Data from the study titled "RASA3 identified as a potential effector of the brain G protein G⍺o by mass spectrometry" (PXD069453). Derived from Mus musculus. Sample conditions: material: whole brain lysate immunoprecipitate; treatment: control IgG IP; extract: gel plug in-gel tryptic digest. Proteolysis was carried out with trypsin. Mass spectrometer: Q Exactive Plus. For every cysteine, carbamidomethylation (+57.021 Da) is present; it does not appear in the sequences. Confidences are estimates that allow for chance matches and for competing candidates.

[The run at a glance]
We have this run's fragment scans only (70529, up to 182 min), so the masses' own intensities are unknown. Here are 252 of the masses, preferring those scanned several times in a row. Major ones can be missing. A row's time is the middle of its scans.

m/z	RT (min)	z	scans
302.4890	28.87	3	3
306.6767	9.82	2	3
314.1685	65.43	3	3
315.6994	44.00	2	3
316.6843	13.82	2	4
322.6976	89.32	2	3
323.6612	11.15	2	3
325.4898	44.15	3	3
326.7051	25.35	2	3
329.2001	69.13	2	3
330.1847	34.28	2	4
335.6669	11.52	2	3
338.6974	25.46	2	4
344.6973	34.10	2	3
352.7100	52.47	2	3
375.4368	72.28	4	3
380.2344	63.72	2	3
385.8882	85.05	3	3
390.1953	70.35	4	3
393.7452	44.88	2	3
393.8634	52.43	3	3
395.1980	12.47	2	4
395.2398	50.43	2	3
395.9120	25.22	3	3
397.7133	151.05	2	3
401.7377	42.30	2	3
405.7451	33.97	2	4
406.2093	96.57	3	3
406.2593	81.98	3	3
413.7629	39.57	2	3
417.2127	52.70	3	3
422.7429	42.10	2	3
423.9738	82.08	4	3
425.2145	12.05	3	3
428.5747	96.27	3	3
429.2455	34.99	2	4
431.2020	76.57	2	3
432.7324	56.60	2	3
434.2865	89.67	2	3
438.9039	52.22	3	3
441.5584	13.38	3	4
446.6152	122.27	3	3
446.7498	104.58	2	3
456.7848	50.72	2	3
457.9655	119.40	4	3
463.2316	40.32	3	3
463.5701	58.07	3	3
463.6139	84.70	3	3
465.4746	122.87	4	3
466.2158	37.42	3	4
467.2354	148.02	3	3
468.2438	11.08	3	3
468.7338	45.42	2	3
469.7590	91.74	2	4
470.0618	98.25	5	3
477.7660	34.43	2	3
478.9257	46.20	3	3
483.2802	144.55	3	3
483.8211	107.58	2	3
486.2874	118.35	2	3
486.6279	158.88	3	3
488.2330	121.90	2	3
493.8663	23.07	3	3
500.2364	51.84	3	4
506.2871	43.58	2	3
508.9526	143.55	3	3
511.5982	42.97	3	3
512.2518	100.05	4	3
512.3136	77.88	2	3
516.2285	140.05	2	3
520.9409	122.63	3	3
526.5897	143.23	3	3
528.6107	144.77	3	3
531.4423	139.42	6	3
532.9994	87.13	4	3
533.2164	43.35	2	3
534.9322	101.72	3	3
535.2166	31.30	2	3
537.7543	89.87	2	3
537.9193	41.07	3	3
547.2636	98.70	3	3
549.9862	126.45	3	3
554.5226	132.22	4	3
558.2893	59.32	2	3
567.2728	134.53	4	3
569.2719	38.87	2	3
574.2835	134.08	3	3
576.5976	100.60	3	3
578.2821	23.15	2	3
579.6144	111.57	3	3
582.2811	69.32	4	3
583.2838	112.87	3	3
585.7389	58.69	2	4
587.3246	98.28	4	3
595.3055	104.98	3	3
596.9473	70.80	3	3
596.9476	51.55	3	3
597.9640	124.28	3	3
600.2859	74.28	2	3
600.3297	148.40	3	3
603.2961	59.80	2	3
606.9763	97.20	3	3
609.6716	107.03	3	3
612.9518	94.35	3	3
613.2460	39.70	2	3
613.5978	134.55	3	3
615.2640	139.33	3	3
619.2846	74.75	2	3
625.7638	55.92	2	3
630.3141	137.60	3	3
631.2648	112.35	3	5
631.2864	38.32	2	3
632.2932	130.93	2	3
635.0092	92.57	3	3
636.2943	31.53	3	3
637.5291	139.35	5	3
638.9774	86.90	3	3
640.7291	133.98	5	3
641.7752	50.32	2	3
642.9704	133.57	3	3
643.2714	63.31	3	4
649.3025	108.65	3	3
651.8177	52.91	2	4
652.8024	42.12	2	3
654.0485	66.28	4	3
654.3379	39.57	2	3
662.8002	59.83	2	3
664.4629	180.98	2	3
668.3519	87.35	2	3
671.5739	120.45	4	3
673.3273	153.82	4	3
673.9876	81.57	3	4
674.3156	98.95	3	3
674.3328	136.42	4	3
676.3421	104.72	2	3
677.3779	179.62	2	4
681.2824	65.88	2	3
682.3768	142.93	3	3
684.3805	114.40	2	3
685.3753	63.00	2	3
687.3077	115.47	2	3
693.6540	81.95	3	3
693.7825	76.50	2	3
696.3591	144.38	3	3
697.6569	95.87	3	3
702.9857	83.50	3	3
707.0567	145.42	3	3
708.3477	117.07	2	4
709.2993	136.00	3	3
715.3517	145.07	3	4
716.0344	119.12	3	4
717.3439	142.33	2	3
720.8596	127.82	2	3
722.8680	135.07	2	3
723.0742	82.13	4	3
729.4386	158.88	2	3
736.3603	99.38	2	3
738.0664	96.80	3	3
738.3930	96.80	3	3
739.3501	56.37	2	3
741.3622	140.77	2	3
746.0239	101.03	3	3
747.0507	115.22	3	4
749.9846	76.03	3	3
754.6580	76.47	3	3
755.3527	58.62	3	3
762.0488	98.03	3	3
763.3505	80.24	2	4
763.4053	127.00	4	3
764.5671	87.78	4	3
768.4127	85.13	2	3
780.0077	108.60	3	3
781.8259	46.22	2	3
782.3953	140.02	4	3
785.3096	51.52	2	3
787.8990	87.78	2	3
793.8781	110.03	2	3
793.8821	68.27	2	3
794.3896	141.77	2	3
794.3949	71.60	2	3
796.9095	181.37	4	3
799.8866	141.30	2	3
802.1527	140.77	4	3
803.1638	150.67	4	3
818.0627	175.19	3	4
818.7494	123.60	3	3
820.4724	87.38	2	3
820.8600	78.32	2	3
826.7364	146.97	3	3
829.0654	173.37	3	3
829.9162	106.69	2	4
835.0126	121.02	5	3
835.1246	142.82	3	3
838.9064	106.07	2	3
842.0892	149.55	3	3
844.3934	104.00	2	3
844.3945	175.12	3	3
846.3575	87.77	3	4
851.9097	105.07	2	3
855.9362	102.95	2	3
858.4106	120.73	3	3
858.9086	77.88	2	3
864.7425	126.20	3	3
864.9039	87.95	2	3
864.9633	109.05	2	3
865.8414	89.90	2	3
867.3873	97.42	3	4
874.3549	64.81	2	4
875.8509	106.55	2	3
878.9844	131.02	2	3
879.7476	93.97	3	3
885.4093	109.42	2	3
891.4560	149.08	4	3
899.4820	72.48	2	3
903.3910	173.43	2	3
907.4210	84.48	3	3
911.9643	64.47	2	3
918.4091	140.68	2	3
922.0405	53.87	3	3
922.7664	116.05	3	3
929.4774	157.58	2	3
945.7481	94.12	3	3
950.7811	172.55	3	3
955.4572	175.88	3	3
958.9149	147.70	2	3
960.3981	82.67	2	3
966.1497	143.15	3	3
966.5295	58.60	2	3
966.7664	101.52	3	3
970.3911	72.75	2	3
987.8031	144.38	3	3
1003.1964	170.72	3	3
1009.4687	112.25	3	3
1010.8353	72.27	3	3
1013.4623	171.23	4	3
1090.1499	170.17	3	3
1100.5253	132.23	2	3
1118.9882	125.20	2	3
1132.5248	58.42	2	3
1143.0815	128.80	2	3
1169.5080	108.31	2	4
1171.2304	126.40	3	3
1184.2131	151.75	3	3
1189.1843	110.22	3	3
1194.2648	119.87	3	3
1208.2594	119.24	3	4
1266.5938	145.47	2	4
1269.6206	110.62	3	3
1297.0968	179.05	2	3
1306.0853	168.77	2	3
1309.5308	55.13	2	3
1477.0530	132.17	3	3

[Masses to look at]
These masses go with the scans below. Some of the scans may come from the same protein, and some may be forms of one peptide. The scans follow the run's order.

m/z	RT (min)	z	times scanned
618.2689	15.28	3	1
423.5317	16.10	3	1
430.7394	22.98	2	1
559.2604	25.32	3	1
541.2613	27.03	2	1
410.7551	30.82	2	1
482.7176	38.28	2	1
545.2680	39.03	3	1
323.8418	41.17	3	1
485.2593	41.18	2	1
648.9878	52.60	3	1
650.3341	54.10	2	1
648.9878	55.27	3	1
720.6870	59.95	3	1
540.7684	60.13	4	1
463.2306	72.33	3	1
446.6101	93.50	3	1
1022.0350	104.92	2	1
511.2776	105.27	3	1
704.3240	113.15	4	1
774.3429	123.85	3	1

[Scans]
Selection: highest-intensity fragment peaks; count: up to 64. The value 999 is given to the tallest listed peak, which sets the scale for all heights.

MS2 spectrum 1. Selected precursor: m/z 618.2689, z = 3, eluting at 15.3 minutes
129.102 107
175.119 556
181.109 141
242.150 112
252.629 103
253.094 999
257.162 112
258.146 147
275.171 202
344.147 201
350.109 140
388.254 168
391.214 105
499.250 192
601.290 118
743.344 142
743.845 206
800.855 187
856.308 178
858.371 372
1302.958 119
Best match: HDDGTQSDSENAGAHRR
Probability correct: 0.90
Source protein: Centrosomal protein of 170 kDa (Cep170, Q6A065)
What each peak is: y1 (175.12), y7^2 (391.21), y9^2 (499.25), y14^2 (743.34), y15^2 (800.86), y16^2 (858.37), b2 (253.09), b8 (856.31), b3-H2O (350.11), y14^2+i (743.85)

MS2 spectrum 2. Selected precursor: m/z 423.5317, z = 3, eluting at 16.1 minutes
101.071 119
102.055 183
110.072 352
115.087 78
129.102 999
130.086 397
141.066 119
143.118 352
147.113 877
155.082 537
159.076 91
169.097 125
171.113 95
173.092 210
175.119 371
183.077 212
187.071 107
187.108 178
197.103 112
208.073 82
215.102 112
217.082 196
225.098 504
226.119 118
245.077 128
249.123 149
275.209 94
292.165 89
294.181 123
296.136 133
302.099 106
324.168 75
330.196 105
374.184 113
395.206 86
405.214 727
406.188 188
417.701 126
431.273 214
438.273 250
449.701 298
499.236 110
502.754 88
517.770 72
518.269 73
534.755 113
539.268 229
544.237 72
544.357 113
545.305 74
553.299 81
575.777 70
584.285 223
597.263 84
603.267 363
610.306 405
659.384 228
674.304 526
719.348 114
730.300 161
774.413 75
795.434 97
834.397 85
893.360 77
Best match: EAAVSHAGSM(ox)HR
Probability correct: 0.99
Source protein: Nck-associated protein 1 (Nckap1, P28660)
What each peak is: y1 (175.12), y5 (603.27), y6 (674.30), y7^2 (406.19), y8^2 (449.70), y9^2 (499.24), y10^2 (534.76), y5-CH4SO (539.27), y6-CH4SO (610.31), y7-CH4SO^2 (374.18), y8-CH4SO (834.40), y8-CH4SO^2 (417.70), y10-CH4SO^2 (502.75), b2-H2O (183.08), a1 (102.06), a2 (173.09), int SHA (296.14), int VSH (324.17), int AVSH (395.21), immonium H (110.07)

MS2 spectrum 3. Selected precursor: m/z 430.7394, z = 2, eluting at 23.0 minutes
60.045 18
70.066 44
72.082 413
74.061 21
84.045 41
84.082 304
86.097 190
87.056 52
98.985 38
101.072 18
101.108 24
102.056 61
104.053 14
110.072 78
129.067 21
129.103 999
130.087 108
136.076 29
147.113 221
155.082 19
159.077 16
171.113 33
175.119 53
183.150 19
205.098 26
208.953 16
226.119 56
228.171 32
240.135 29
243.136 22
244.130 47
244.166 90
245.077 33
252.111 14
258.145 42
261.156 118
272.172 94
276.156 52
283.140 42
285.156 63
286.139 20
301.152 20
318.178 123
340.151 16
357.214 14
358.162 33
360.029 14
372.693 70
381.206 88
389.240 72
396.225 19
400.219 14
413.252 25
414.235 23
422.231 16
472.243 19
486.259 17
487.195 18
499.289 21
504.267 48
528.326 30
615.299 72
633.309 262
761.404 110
Best match: unknown

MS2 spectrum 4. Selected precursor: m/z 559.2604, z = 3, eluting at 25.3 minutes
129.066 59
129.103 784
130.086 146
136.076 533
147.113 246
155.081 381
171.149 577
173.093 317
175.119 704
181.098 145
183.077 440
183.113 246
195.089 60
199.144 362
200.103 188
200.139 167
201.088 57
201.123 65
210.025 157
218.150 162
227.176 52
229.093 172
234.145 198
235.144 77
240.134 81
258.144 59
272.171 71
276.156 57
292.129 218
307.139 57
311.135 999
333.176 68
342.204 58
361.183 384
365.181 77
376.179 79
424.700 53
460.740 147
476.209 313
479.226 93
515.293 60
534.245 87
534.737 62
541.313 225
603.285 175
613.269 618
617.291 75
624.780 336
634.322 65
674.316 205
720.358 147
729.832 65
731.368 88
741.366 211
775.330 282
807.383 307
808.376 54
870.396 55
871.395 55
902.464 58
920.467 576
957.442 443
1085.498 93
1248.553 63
Best match: EAQVYQSEKHDADR
Probability correct: 0.99
Source protein: Centrosomal protein of 170 kDa (Cep170, Q6A065)
What each peak is: y1 (175.12), y3 (361.18), y3^2 (181.10), y4 (476.21), y5 (613.27), y5^2 (307.14), y6 (741.37), y7 (870.40), y8 (957.44), y8^2 (479.23), y9 (1085.50), y10 (1248.55), y10^2 (624.78), y11^2 (674.32), b2 (201.09), y9-H2O^2 (534.25), y9-NH3^2 (534.74), y12-NH3^2 (729.83), b2-H2O (183.08), b3-H2O (311.14), a2 (173.09), int AQ (200.10), int EK-H2O (240.13), int EK (258.14), int YQ (292.13), immonium Y (136.08), y7+i (871.40)

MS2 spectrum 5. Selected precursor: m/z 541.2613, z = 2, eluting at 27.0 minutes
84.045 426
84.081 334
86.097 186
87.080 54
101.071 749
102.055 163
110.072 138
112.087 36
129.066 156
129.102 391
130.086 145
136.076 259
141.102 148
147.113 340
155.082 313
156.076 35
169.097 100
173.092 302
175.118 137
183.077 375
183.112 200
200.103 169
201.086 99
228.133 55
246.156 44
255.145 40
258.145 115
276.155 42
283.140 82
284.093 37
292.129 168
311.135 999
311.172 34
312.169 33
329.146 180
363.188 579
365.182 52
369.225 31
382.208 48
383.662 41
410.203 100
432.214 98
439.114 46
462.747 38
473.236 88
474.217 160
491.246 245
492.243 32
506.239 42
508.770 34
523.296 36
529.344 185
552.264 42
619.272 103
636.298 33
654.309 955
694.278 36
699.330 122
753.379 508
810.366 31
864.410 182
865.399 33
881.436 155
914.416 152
Against scan 4, this peptide measures about 594.25 Da lighter. Shared peaks include that scan's b2. Shifted by that mass: that scan's y6 to 147.11 (y1 here), y8 to 363.19 (y3 here), y9 to 491.25 (y4 here), y10 to 654.31 (y5 here).
Best match: EAQVYQSEK
Probability correct: 0.99
Source protein: Centrosomal protein of 170 kDa (Cep170, Q6A065)
What each peak is: y1 (147.11), y2 (276.16), y3 (363.19), y4 (491.25), y5 (654.31), y6 (753.38), y7 (881.44), b2 (201.09), b3 (329.15), y1-H2O (129.10), y1-NH3 (130.09), y2-H2O (258.15), y4-H2O (473.24), y4-NH3 (474.22), y5-H2O (636.30), y7-NH3 (864.41), y7-H2O^2 (432.21), b2-H2O (183.08), b3-H2O (311.14), b4-H2O (410.20), a1 (102.06), a2 (173.09), int AQ (200.10), int QV (228.13), int YQ (292.13), immonium E-H2O (84.05), immonium K-NH3 (84.08), immonium Q (101.07), immonium Y (136.08)

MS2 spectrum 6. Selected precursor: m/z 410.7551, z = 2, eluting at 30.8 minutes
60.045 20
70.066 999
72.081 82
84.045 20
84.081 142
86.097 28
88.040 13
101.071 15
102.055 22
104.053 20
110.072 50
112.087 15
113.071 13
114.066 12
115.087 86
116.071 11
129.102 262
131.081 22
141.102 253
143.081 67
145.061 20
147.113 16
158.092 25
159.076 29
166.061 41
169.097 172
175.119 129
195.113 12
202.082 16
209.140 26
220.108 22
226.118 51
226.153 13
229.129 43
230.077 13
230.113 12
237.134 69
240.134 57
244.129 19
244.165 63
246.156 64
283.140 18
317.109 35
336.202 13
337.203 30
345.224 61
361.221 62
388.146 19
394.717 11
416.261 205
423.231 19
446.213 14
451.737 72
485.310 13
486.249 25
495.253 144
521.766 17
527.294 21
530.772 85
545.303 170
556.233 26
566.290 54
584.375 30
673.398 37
Best match: VHVIQPK
Probability correct: 0.60
Source protein: C-Jun-amino-terminal kinase-interacting protein 3 (Mapk8ip3, Q9ESN9), if the peptide is right
What each peak is: y1 (147.11), y2 (244.17), y4 (485.31), y5 (584.38), y6^2 (361.22), b2 (237.13), b3 (336.20), y1-H2O (129.10), y2-H2O (226.15), a2 (209.14), immonium P (70.07), immonium V (72.08), immonium Q-NH3 (84.05), immonium K-NH3 (84.08), immonium L/I (86.10), immonium Q (101.07), immonium H (110.07)

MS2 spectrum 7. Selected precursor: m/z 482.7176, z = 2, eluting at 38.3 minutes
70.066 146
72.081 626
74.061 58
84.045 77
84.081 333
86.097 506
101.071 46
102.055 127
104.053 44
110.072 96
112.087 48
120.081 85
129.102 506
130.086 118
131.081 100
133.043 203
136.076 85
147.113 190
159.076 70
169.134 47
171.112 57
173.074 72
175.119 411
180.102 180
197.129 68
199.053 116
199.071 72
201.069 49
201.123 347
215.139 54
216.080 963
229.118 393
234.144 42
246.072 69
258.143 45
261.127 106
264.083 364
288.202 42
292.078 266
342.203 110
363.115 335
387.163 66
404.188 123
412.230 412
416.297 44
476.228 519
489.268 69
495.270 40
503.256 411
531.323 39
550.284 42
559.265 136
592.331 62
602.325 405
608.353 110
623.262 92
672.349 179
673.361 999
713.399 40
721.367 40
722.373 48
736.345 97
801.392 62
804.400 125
Best match: CMAVVNDR
Probability correct: 0.90
Source protein: C-Jun-amino-terminal kinase-interacting protein 3 (Mapk8ip3, Q9ESN9)
What each peak is: y1 (175.12), y3 (404.19), y4 (503.26), y5 (602.33), y6 (673.36), y7 (804.40), b2 (292.08), b3 (363.12), y3-NH3 (387.16), a1 (133.04), a2 (264.08), immonium V (72.08), immonium M (104.05), immonium R-NH3 (112.09)

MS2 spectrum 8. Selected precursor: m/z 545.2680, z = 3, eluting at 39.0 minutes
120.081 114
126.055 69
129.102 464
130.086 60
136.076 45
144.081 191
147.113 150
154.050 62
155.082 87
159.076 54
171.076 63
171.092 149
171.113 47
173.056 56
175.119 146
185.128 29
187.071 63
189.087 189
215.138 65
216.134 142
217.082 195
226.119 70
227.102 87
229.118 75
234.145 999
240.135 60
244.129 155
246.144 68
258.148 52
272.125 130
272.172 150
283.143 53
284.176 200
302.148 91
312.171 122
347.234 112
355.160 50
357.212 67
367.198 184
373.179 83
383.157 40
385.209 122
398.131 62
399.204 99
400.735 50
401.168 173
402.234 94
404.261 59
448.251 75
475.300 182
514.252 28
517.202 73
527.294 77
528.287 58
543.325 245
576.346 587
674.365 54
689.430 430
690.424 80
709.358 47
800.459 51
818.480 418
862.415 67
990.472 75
Best match: SEIGEKQDTELQEK
Probability correct: 0.90
Source protein: Centrosomal protein of 170 kDa (Cep170, Q6A065)
What each peak is: y1 (147.11), y7 (862.42), y8 (990.47), y12^2 (709.36), b2 (217.08), y1-H2O (129.10), y1-NH3 (130.09), y2-H2O (258.15), a2 (189.09)

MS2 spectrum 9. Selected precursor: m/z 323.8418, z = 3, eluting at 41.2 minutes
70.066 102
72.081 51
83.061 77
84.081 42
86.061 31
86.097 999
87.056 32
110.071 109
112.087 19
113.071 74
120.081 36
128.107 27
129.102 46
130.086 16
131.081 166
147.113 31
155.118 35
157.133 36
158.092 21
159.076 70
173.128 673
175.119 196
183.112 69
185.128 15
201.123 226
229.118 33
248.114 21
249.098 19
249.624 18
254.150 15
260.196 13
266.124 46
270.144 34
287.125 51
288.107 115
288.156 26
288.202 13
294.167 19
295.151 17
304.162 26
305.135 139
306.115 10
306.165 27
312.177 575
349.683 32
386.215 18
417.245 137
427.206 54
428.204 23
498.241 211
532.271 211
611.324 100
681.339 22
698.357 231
Best match: ASLSLADHR
Probability correct: 0.99
Source protein: Nck-associated protein 1 (Nckap1, P28660)
What each peak is: y1 (175.12), y2 (312.18), y3 (427.21), y4 (498.24), y4^2 (249.62), y5 (611.32), y5^2 (306.17), y6 (698.36), y6^2 (349.68), b2 (159.08), y1-NH3 (158.09), y2-H2O (294.17), y2-NH3 (295.15), b3-H2O (254.15), a2 (131.08), int LA-CO (157.13), int SL-CO (173.13), int SL-H2O (183.11), int LA (185.13), int SL (201.12), int SLS-H2O (270.14), int SLS (288.16), immonium L/I (86.10), immonium H (110.07), immonium R-NH3 (112.09)

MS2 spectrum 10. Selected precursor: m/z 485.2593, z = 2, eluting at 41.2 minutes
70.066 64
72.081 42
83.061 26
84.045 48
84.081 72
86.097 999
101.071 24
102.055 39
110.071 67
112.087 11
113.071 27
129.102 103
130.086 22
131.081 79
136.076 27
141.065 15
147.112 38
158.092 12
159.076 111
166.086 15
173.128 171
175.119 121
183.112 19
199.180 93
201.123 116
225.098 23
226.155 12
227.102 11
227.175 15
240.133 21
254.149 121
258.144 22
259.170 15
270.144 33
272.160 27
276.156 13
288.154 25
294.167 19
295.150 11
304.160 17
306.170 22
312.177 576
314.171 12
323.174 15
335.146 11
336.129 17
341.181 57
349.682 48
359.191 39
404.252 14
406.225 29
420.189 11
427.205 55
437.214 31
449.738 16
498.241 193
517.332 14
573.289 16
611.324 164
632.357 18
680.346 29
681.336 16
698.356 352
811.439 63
The same neutral mass as scan 9, at another charge and at about the same time. Recurring here: scan 9's b2, y1, y2, y3, y4, y5, y6 and y6^2.
Best match: ASLSLADHR
Probability correct: 0.99
Source protein: Nck-associated protein 1 (Nckap1, P28660)
What each peak is: y1 (175.12), y2 (312.18), y3 (427.21), y4 (498.24), y5 (611.32), y6 (698.36), y6^2 (349.68), y7 (811.44), y7^2 (406.23), y8^2 (449.74), b2 (159.08), b3 (272.16), b4 (359.19), y1-NH3 (158.09), y2-H2O (294.17), y2-NH3 (295.15), y6-H2O (680.35), y6-NH3 (681.34), b2-H2O (141.07), b3-H2O (254.15), b4-H2O (341.18), a2 (131.08), int SL-CO (173.13), int SL-H2O (183.11), int SL (201.12), int SLS-H2O (270.14), int SLS (288.15), int LADH (437.21), immonium L/I (86.10), immonium H (110.07), immonium R-NH3 (112.09)

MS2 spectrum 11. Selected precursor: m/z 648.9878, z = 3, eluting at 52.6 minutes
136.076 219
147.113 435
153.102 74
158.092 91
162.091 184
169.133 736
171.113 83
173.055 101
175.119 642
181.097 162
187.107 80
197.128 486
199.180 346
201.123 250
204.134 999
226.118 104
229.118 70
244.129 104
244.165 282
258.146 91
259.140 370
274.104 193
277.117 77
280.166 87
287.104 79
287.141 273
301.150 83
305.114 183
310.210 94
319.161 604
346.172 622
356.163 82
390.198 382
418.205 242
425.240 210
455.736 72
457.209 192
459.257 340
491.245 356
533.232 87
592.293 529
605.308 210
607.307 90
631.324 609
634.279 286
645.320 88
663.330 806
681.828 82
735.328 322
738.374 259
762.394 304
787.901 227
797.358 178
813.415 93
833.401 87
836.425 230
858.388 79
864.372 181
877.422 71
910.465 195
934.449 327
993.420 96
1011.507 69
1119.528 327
Best match: GDTPVLDKGQGDVATTAN(deam)GK
Probability correct: 0.99
Source protein: C-Jun-amino-terminal kinase-interacting protein 3 (Mapk8ip3, Q9ESN9)
What each peak is: y1 (147.11), y2 (204.13), y3 (319.16), y4 (390.20), y5 (491.25), y6 (592.29), y7 (663.33), y8 (762.39), y9 (877.42), y10 (934.45), y12 (1119.53), y14^2 (681.83), y15^2 (738.37), y16^2 (787.90), y17^2 (836.43), b2 (173.06), b3 (274.10), b10 (1011.51), y2-NH3 (187.11), y3-H2O (301.15), y7-H2O (645.32), int PV-CO (169.13), int VA (171.11), int PV (197.13), int LD-CO (201.12), int LD (229.12), int DK (244.13), int PVL (310.21), int PVLD (425.24)

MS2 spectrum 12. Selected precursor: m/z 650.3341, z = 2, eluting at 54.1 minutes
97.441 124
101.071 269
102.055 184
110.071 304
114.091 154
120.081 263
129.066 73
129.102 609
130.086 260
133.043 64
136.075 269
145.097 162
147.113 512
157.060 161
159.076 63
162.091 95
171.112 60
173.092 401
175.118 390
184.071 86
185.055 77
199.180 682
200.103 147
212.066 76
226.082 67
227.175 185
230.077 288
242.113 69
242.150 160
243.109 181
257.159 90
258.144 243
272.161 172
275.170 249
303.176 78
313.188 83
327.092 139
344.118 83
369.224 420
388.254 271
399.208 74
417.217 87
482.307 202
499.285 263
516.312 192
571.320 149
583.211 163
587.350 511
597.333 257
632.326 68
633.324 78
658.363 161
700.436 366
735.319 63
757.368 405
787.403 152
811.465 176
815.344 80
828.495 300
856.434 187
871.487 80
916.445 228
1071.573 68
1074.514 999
Best match: NN(deam)NQQLAQLQK
Probability correct: 0.60
Next best: N(deam)NNQQLAQLQK, 0.25; NNN(deam)QQLAQLQK, 0.10
Source protein: Nck-associated protein 1 (Nckap1, P28660)
What each peak is (first sequence): y1 (147.11), y2 (275.17), y3 (388.25), y4 (516.31), y5 (587.35), y6 (700.44), y7 (828.50), b2 (230.08), b3 (344.12), y1-H2O (129.10), y1-NH3 (130.09), y2-H2O (257.16), y2-NH3 (258.14), y4-NH3 (499.29), y7-NH3 (811.47), b2-H2O (212.07), b3-NH3 (327.09), b5-NH3 (583.21), int QLA (313.19), immonium Q (101.07)

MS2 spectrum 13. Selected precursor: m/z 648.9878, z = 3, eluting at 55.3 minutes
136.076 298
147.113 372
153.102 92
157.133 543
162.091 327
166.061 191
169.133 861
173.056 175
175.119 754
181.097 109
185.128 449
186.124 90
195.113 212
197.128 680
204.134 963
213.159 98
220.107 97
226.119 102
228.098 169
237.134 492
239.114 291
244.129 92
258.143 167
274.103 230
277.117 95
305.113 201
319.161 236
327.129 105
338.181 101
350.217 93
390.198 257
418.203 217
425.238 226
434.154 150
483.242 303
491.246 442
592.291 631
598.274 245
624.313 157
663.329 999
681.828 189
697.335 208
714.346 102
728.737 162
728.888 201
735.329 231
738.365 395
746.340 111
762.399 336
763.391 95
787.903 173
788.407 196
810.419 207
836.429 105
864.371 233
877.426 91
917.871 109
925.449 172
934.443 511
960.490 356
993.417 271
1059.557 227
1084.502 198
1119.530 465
The same precursor as scan 11, but 3 min later. The peaks in common include scan 11's y8, y9, y10, y12, y14^2, y15^2, y16^2 and y17^2.
Best match: GDTPVLDKGQGDVATTAN(deam)GK
Probability correct: 0.99
Source protein: C-Jun-amino-terminal kinase-interacting protein 3 (Mapk8ip3, Q9ESN9)
What each peak is: y1 (147.11), y2 (204.13), y3 (319.16), y4 (390.20), y5 (491.25), y6 (592.29), y7 (663.33), y8 (762.40), y9 (877.43), y10 (934.44), y12 (1119.53), y13^2 (624.31), y14^2 (681.83), y15^2 (738.37), y16^2 (787.90), y17^2 (836.43), b2 (173.06), b3 (274.10), y2-H2O (186.12), int PVLD (425.24), y16^2+i (788.41)

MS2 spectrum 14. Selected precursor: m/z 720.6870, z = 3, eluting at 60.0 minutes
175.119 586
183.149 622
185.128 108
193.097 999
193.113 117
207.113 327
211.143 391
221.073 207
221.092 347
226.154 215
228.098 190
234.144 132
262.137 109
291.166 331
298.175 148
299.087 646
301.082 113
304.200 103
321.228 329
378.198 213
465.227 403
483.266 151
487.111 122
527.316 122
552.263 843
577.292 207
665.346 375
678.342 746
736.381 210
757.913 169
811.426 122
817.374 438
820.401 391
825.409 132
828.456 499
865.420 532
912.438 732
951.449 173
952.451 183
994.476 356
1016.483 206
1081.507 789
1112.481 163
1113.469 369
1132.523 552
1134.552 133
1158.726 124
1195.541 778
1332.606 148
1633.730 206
Best match: KPLSTPGFHNSEEAISSSGSK
Probability correct: 0.99
Source protein: Centrosomal protein of 170 kDa (Cep170, Q6A065)
What each peak is: y2 (234.14), y3 (291.17), y4 (378.20), y5 (465.23), y6 (552.26), y7 (665.35), y8 (736.38), y9 (865.42), y10 (994.48), y11 (1081.51), y12 (1195.54), y13 (1332.61), y16 (1633.73), y16^2 (817.37), y20^2 (1016.48), b2 (226.15), b5 (527.32), b8 (828.46), b9^2 (483.27), b3-H2O (321.23), b8-NH3 (811.43), int PL-CO (183.15), int AI (185.13), int PL (211.14), int PLS (298.18)

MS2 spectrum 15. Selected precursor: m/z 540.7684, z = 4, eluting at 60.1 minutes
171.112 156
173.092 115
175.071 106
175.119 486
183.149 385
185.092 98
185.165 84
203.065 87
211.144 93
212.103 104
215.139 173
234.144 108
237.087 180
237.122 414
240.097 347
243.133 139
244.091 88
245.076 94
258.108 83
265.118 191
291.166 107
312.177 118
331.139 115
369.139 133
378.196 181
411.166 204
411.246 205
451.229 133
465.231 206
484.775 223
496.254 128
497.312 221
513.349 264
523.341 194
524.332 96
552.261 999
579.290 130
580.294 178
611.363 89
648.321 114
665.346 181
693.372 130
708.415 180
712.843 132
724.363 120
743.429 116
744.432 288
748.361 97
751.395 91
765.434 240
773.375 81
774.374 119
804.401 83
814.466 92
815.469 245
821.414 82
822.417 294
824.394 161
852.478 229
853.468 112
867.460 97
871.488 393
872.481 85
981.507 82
The same neutral mass as scan 14, in a different charge state and at about the same time. Recurring here: that scan's y2, y3, y4, y5, y6 and y7.
Best match: KPLSTPGFHNSEEAISSSGSK
Probability correct: 0.90
Source protein: Centrosomal protein of 170 kDa (Cep170, Q6A065)
What each peak is: y2 (234.14), y3 (291.17), y4 (378.20), y5 (465.23), y6 (552.26), y7 (665.35), b12^2 (648.32), b13^2 (712.84), b14^2 (748.36)

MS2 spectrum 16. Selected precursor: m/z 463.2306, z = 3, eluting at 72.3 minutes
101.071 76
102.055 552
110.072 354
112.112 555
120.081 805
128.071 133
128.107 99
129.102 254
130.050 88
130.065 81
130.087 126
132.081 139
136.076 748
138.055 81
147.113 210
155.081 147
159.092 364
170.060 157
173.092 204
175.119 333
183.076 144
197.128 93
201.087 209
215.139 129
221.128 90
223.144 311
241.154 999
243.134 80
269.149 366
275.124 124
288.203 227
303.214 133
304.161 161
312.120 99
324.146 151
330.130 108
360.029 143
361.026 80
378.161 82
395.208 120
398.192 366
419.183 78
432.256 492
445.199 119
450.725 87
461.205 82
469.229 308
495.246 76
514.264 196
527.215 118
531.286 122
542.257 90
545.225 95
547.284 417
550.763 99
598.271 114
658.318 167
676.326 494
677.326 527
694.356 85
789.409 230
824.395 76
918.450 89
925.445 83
Best match: no reliable match

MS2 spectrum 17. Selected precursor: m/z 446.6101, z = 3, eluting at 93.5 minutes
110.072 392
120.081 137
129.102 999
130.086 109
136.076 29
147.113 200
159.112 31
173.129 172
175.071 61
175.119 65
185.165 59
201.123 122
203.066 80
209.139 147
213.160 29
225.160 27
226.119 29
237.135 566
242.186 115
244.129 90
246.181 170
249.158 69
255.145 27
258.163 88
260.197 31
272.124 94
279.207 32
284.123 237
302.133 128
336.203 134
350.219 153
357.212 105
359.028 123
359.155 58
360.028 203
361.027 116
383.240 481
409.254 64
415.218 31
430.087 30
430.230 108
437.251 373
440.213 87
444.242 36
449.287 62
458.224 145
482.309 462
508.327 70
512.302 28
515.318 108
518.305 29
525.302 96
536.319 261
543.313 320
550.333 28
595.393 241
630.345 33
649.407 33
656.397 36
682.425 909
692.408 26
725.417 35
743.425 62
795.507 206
Best match: LKDSVLSLVHVK
Probability correct: 0.99
Source protein: C-Jun-amino-terminal kinase-interacting protein 3 (Mapk8ip3, Q9ESN9)
What each peak is: y1 (147.11), y2 (246.18), y3 (383.24), y4 (482.31), y5 (595.39), y6 (682.43), y7 (795.51), b2 (242.19), b3 (357.21), b4 (444.24), b5 (543.31), b6 (656.40), b7 (743.43), y1-H2O (129.10), y1-NH3 (130.09), b2-NH3 (225.16), b5-H2O (525.30), b7-H2O (725.42), a5 (515.32), int LS-CO (173.13), int DS-CO (175.07), int VL-CO (185.17), int LS (201.12), int DS (203.07), int VH-CO (209.14), int VL (213.16), int VH (237.14), int KD (244.13), int DSV-H2O (284.12), int DSV (302.13), int VHV (336.20), int LVH (350.22), int DSVL (415.22), int KDSV (430.23), int SLVH (437.25), int LVHV (449.29), immonium H (110.07)

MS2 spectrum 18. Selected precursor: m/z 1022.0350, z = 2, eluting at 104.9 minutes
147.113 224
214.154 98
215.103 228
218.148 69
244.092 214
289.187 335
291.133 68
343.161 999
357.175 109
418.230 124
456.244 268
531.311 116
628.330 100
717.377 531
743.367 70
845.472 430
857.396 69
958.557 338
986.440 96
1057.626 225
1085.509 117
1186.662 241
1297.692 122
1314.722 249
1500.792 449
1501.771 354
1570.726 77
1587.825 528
Best match: VDQLSGEQEVLKGELEAAK
Probability correct: 0.99
Source protein: C-Jun-amino-terminal kinase-interacting protein 3 (Mapk8ip3, Q9ESN9)
What each peak is: y1 (147.11), y2 (218.15), y3 (289.19), y4 (418.23), y5 (531.31), y7 (717.38), y8 (845.47), y9 (958.56), y10 (1057.63), y11 (1186.66), y12 (1314.72), y14 (1500.79), y15 (1587.83), b2 (215.10), b3 (343.16), b4 (456.24), b8 (857.40), b9 (986.44), b10 (1085.51), y12-NH3 (1297.69), int DQ (244.09), int DQL (357.18)

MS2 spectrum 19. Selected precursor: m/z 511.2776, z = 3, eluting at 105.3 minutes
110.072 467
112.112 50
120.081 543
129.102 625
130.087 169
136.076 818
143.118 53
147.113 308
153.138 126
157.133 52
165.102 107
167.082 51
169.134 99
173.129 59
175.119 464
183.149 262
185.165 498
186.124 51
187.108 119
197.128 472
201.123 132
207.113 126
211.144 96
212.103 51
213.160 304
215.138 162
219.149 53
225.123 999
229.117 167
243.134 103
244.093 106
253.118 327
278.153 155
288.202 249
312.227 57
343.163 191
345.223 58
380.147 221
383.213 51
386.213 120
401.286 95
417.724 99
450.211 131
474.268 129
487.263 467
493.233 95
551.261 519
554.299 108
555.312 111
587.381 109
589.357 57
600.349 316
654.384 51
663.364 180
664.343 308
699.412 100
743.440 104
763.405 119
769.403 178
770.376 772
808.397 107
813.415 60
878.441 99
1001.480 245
Best match: LVVENVDVLTQM(ox)R
Probability correct: 0.99
Source protein: Nck-associated protein 1 (Nckap1, P28660)
What each peak is: y1 (175.12), y3 (450.21), y4 (551.26), y5 (664.34), y6 (763.41), y7 (878.44), b2 (213.16), b3 (312.23), b5 (555.31), b6 (654.38), b7 (769.40), y3-CH4SO (386.21), y4-CH4SO (487.26), y5-CH4SO (600.35), y6-CH4SO (699.41), a2 (185.17), int VEN (343.16)

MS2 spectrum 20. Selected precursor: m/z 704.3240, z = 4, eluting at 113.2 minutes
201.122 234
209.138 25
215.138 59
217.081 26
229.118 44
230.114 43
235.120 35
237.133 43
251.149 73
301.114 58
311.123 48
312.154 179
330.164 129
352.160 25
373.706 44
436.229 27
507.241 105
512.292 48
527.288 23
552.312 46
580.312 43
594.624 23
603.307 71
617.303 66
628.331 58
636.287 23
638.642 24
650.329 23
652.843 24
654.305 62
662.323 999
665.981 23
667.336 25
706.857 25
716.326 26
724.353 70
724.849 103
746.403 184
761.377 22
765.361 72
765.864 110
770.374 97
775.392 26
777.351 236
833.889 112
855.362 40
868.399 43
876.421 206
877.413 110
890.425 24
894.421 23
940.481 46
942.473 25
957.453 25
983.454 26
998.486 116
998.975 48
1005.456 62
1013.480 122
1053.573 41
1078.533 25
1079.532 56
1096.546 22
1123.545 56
Best match: GEDGQWDLSNYHLMDLGHPHHSIR
Probability correct: 0.90
Source protein: C-Jun-amino-terminal kinase-interacting protein 3 (Mapk8ip3, Q9ESN9)
What each peak is: y4 (512.29), y6 (746.40), y6^2 (373.71), y8 (940.48), y9 (1053.57), y9^2 (527.29), y11^2 (650.33), y12^2 (706.86), y13^2 (775.39), y16^2 (957.45), y16^3 (638.64)

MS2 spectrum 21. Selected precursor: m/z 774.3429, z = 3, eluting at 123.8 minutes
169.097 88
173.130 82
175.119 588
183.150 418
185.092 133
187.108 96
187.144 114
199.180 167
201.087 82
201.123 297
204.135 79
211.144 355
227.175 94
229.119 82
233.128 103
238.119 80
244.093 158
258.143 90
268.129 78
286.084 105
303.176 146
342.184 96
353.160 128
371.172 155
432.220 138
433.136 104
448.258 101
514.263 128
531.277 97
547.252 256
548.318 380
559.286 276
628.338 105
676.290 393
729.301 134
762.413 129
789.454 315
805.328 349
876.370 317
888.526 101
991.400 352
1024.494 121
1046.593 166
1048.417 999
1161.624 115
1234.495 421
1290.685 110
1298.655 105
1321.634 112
Best match: GTPLYGQPSWWGDAEEDEQR
Probability correct: 0.99
Source protein: Centrosomal protein of 170 kDa (Cep170, Q6A065)
What each peak is: y1 (175.12), y2 (303.18), y3 (432.22), y4 (547.25), y5 (676.29), y6 (805.33), y7 (876.37), y8 (991.40), y9 (1048.42), y10 (1234.50), b3-H2O (238.12), b5-H2O (514.26), int PL-CO (183.15), int PS (185.09), int AE (201.09), int PL (211.14), int GDA (244.09), int PSW-H2O (353.16), int PSW (371.17), int PLYGQ (559.29), int PSWWGD (729.30)

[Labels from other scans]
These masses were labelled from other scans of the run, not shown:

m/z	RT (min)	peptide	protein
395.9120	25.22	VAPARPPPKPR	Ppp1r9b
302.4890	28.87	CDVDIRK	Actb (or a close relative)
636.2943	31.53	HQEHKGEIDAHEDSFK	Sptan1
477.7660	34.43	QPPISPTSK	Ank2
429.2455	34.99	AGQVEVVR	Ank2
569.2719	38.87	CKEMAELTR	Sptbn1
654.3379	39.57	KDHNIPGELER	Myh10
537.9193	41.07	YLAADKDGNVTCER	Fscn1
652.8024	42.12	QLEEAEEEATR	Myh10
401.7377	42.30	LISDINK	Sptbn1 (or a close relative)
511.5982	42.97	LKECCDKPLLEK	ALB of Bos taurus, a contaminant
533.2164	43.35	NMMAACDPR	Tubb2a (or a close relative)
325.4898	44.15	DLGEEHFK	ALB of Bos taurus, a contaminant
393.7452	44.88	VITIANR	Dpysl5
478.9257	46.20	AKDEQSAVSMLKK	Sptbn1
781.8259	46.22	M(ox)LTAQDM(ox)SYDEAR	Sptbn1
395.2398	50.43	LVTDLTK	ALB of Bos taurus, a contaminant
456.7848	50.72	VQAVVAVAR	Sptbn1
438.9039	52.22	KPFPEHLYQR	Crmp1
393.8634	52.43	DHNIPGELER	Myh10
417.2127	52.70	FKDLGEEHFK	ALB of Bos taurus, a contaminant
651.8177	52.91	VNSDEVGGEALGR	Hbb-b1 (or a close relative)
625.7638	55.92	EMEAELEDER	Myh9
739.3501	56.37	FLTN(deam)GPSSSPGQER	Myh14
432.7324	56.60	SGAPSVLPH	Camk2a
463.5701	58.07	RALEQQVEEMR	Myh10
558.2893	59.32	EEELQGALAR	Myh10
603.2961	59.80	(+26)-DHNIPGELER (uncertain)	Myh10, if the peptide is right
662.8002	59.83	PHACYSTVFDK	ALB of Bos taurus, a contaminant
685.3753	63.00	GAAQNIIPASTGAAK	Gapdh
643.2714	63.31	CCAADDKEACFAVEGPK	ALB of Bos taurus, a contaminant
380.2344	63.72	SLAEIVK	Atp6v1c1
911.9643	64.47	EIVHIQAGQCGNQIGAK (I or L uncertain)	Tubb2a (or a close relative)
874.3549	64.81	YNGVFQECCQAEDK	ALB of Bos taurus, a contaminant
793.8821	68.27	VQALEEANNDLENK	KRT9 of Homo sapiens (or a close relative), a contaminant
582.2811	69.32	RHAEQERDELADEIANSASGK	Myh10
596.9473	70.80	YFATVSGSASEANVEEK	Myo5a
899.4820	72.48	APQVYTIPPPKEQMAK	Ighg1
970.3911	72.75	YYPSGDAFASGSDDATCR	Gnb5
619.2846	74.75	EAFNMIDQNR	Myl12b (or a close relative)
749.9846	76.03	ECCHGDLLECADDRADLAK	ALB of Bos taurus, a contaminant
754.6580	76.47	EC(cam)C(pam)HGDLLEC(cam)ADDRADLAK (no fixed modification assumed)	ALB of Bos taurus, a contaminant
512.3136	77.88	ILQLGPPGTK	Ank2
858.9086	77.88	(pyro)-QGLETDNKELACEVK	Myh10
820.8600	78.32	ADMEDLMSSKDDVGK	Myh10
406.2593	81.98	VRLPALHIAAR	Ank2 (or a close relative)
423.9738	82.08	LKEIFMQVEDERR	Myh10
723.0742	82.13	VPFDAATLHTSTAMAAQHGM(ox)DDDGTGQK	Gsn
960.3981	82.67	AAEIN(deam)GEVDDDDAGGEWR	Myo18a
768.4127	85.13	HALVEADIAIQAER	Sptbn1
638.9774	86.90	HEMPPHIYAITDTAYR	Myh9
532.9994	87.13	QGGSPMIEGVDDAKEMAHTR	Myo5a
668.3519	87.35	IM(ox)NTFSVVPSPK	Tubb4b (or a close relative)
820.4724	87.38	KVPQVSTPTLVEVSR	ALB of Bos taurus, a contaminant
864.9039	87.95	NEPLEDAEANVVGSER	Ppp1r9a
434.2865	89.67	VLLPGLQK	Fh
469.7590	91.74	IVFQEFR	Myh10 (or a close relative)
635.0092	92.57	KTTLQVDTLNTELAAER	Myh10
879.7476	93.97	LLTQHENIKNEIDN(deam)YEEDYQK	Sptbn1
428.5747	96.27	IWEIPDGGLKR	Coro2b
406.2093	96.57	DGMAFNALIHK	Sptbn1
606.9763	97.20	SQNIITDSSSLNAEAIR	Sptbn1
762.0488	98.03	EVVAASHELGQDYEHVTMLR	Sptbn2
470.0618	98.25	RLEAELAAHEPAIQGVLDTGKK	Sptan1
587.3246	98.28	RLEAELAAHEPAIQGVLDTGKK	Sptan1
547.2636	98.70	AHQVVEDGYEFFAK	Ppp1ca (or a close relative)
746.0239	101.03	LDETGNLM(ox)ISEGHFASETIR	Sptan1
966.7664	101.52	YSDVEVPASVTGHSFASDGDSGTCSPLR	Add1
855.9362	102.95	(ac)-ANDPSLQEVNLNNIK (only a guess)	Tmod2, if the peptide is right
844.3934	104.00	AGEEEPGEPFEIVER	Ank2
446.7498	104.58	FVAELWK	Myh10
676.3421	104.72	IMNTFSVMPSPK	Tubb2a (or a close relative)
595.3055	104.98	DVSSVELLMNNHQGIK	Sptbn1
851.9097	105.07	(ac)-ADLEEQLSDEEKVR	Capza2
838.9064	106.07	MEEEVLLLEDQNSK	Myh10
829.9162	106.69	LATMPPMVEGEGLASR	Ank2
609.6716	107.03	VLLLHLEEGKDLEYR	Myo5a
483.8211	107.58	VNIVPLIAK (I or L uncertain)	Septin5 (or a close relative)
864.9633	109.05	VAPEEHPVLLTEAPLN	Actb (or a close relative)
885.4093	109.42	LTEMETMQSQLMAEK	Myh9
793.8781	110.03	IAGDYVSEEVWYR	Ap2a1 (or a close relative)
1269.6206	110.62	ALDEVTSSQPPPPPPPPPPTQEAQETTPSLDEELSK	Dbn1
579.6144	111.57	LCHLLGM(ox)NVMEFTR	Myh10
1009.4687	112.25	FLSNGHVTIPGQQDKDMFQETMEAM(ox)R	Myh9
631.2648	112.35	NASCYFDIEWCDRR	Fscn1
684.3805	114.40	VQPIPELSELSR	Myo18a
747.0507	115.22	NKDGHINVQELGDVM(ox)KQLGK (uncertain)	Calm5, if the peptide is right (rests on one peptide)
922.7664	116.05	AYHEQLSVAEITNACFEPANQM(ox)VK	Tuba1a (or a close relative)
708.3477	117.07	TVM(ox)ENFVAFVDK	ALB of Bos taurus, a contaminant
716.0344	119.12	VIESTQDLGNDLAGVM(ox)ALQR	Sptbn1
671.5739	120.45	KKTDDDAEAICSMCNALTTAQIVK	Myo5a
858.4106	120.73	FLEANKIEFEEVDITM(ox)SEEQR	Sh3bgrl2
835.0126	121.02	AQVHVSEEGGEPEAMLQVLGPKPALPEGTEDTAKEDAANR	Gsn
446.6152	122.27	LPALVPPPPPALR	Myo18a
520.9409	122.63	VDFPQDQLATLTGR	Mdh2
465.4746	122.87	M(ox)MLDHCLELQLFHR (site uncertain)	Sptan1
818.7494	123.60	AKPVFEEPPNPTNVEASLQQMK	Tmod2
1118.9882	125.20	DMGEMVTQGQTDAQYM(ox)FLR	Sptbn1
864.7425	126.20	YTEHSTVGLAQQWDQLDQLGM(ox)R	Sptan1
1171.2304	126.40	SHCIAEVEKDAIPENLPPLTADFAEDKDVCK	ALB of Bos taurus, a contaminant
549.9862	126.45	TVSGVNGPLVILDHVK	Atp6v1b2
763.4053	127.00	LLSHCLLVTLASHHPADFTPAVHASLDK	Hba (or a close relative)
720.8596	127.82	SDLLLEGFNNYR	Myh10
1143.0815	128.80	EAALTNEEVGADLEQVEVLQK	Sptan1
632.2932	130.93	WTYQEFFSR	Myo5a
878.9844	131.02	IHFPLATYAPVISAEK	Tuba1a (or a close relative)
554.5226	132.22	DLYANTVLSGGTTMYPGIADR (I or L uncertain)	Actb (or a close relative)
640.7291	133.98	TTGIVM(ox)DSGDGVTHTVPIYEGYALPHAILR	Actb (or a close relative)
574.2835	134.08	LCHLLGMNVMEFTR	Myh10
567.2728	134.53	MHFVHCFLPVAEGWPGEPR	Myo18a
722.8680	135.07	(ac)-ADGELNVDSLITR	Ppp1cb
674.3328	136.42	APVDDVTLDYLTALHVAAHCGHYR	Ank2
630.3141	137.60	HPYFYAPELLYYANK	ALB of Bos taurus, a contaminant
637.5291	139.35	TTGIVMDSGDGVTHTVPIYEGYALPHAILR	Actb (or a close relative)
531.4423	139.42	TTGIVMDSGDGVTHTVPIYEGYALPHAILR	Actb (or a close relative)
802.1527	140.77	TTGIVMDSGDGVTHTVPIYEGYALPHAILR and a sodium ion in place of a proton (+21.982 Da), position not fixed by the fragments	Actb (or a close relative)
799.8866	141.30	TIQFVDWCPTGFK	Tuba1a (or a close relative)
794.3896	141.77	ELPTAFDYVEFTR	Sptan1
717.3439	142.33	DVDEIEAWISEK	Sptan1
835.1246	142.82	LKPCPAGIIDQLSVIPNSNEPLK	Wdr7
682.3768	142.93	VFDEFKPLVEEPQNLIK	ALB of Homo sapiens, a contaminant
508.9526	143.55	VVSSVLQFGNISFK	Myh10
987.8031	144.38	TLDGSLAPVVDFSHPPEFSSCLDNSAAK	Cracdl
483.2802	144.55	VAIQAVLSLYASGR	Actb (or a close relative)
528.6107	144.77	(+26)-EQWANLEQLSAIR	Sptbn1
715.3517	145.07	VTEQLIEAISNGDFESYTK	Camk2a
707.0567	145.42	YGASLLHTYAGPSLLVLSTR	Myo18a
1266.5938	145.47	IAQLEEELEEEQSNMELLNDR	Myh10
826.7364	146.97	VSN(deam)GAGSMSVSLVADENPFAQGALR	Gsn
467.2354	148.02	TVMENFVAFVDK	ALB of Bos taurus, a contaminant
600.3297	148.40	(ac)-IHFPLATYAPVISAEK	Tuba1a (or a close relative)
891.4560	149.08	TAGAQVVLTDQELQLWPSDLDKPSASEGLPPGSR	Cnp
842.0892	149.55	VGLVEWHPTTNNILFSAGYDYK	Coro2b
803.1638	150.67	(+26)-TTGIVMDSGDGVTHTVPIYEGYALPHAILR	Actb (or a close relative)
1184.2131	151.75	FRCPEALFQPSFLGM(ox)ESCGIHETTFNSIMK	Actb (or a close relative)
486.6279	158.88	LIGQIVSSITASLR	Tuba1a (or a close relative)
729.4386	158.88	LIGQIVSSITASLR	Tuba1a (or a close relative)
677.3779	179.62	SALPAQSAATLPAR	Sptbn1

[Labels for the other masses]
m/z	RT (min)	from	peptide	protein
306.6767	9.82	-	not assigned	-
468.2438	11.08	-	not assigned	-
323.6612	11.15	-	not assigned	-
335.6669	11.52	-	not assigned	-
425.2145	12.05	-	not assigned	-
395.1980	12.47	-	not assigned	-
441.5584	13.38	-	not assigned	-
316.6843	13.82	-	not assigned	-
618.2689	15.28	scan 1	HDDGTQSDSENAGAHRR	Cep170
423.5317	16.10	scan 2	EAAVSHAGSM(ox)HR	Nckap1
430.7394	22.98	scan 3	not assigned	-
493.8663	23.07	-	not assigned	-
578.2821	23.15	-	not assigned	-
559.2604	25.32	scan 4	EAQVYQSEKHDADR	Cep170
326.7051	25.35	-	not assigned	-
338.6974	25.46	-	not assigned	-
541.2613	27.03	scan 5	EAQVYQSEK	Cep170
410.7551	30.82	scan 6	VHVIQPK (uncertain)	Mapk8ip3, if the peptide is right
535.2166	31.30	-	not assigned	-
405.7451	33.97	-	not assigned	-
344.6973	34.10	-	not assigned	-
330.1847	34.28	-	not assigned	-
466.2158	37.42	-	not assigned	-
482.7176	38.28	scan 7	CMAVVNDR	Mapk8ip3
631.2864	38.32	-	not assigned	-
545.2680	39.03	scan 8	SEIGEKQDTELQEK	Cep170
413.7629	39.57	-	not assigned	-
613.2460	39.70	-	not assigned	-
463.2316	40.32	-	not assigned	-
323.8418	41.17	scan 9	ASLSLADHR	Nckap1
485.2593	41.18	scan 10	ASLSLADHR	Nckap1
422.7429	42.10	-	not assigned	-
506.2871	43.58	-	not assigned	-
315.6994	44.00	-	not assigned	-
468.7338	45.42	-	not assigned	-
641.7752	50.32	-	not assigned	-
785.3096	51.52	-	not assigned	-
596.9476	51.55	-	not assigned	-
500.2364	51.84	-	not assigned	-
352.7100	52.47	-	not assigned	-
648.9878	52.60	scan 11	GDTPVLDKGQGDVATTAN(deam)GK	Mapk8ip3
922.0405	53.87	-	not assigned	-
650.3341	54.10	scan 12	NN(deam)NQQLAQLQK (site uncertain)	Nckap1
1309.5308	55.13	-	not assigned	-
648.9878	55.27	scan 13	GDTPVLDKGQGDVATTAN(deam)GK	Mapk8ip3
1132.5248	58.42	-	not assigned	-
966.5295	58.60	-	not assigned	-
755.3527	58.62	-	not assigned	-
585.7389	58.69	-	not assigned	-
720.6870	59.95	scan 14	KPLSTPGFHNSEEAISSSGSK	Cep170
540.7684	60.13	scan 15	KPLSTPGFHNSEEAISSSGSK	Cep170
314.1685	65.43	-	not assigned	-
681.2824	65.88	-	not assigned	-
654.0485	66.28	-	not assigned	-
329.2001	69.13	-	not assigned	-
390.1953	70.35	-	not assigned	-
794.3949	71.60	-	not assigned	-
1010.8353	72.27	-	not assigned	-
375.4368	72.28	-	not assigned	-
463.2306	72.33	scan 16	not assigned	-
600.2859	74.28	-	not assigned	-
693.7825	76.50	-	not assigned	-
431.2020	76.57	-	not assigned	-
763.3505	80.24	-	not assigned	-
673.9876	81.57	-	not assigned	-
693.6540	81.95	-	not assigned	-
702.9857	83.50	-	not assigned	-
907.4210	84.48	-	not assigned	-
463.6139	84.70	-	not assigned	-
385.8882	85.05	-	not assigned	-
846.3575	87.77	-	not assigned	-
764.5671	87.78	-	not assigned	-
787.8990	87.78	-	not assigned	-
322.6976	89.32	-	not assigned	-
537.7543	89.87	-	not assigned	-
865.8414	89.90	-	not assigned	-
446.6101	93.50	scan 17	LKDSVLSLVHVK	Mapk8ip3
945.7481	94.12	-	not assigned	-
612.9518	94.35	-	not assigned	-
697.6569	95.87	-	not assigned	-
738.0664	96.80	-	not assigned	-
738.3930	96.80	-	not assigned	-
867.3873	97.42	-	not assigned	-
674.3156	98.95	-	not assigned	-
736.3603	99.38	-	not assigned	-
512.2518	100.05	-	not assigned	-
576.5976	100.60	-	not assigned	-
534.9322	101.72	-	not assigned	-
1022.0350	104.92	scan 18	VDQLSGEQEVLKGELEAAK	Mapk8ip3
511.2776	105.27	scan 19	LVVENVDVLTQM(ox)R	Nckap1
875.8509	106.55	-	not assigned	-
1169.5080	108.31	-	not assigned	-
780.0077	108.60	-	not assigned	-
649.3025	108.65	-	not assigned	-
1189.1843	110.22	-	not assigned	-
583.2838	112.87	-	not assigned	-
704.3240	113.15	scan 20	GEDGQWDLSNYHLMDLGHPHHSIR	Mapk8ip3
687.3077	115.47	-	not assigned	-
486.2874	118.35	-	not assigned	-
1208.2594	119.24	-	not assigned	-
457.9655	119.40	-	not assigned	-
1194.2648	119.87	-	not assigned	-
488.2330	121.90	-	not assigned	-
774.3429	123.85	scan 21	GTPLYGQPSWWGDAEEDEQR	Cep170
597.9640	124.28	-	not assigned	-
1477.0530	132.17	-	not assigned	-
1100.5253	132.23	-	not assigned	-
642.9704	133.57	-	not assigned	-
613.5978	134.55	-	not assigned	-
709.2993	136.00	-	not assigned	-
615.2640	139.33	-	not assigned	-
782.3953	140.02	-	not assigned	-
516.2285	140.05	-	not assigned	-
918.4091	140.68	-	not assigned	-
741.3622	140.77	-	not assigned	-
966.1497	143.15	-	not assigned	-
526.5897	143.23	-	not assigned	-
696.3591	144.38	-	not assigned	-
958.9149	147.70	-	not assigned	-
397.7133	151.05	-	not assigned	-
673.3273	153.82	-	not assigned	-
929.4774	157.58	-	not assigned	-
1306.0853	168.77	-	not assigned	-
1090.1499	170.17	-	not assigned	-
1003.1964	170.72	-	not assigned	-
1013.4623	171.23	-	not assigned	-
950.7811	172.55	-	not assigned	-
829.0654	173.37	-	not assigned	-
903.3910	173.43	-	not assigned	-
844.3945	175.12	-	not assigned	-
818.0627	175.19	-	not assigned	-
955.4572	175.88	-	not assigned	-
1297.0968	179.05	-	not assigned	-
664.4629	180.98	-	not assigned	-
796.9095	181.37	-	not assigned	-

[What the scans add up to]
- Scans 1, 4, 5, 8, 14, 15 and 21: 6 peptides of Centrosomal protein of 170 kDa (Cep170, Q6A065). These scans cover residues 172-191, 372-388, 558-578 and 662-689 of its 1588 residues.
- Scans 2, 9, 10, 12 and 19: 4 peptides of Nck-associated protein 1 (Nckap1, P28660). These scans cover residues 71-81, 329-340, 502-510 and 869-881 of its 1128 residues.
- Scans 7, 11, 13, 17, 18 and 20: 5 peptides of C-Jun-amino-terminal kinase-interacting protein 3 (Mapk8ip3, Q9ESN9). These scans cover residues 449-467, 867-886, 999-1010 and 1028-1059 of its 1337 residues. Scan 6 may belong here too.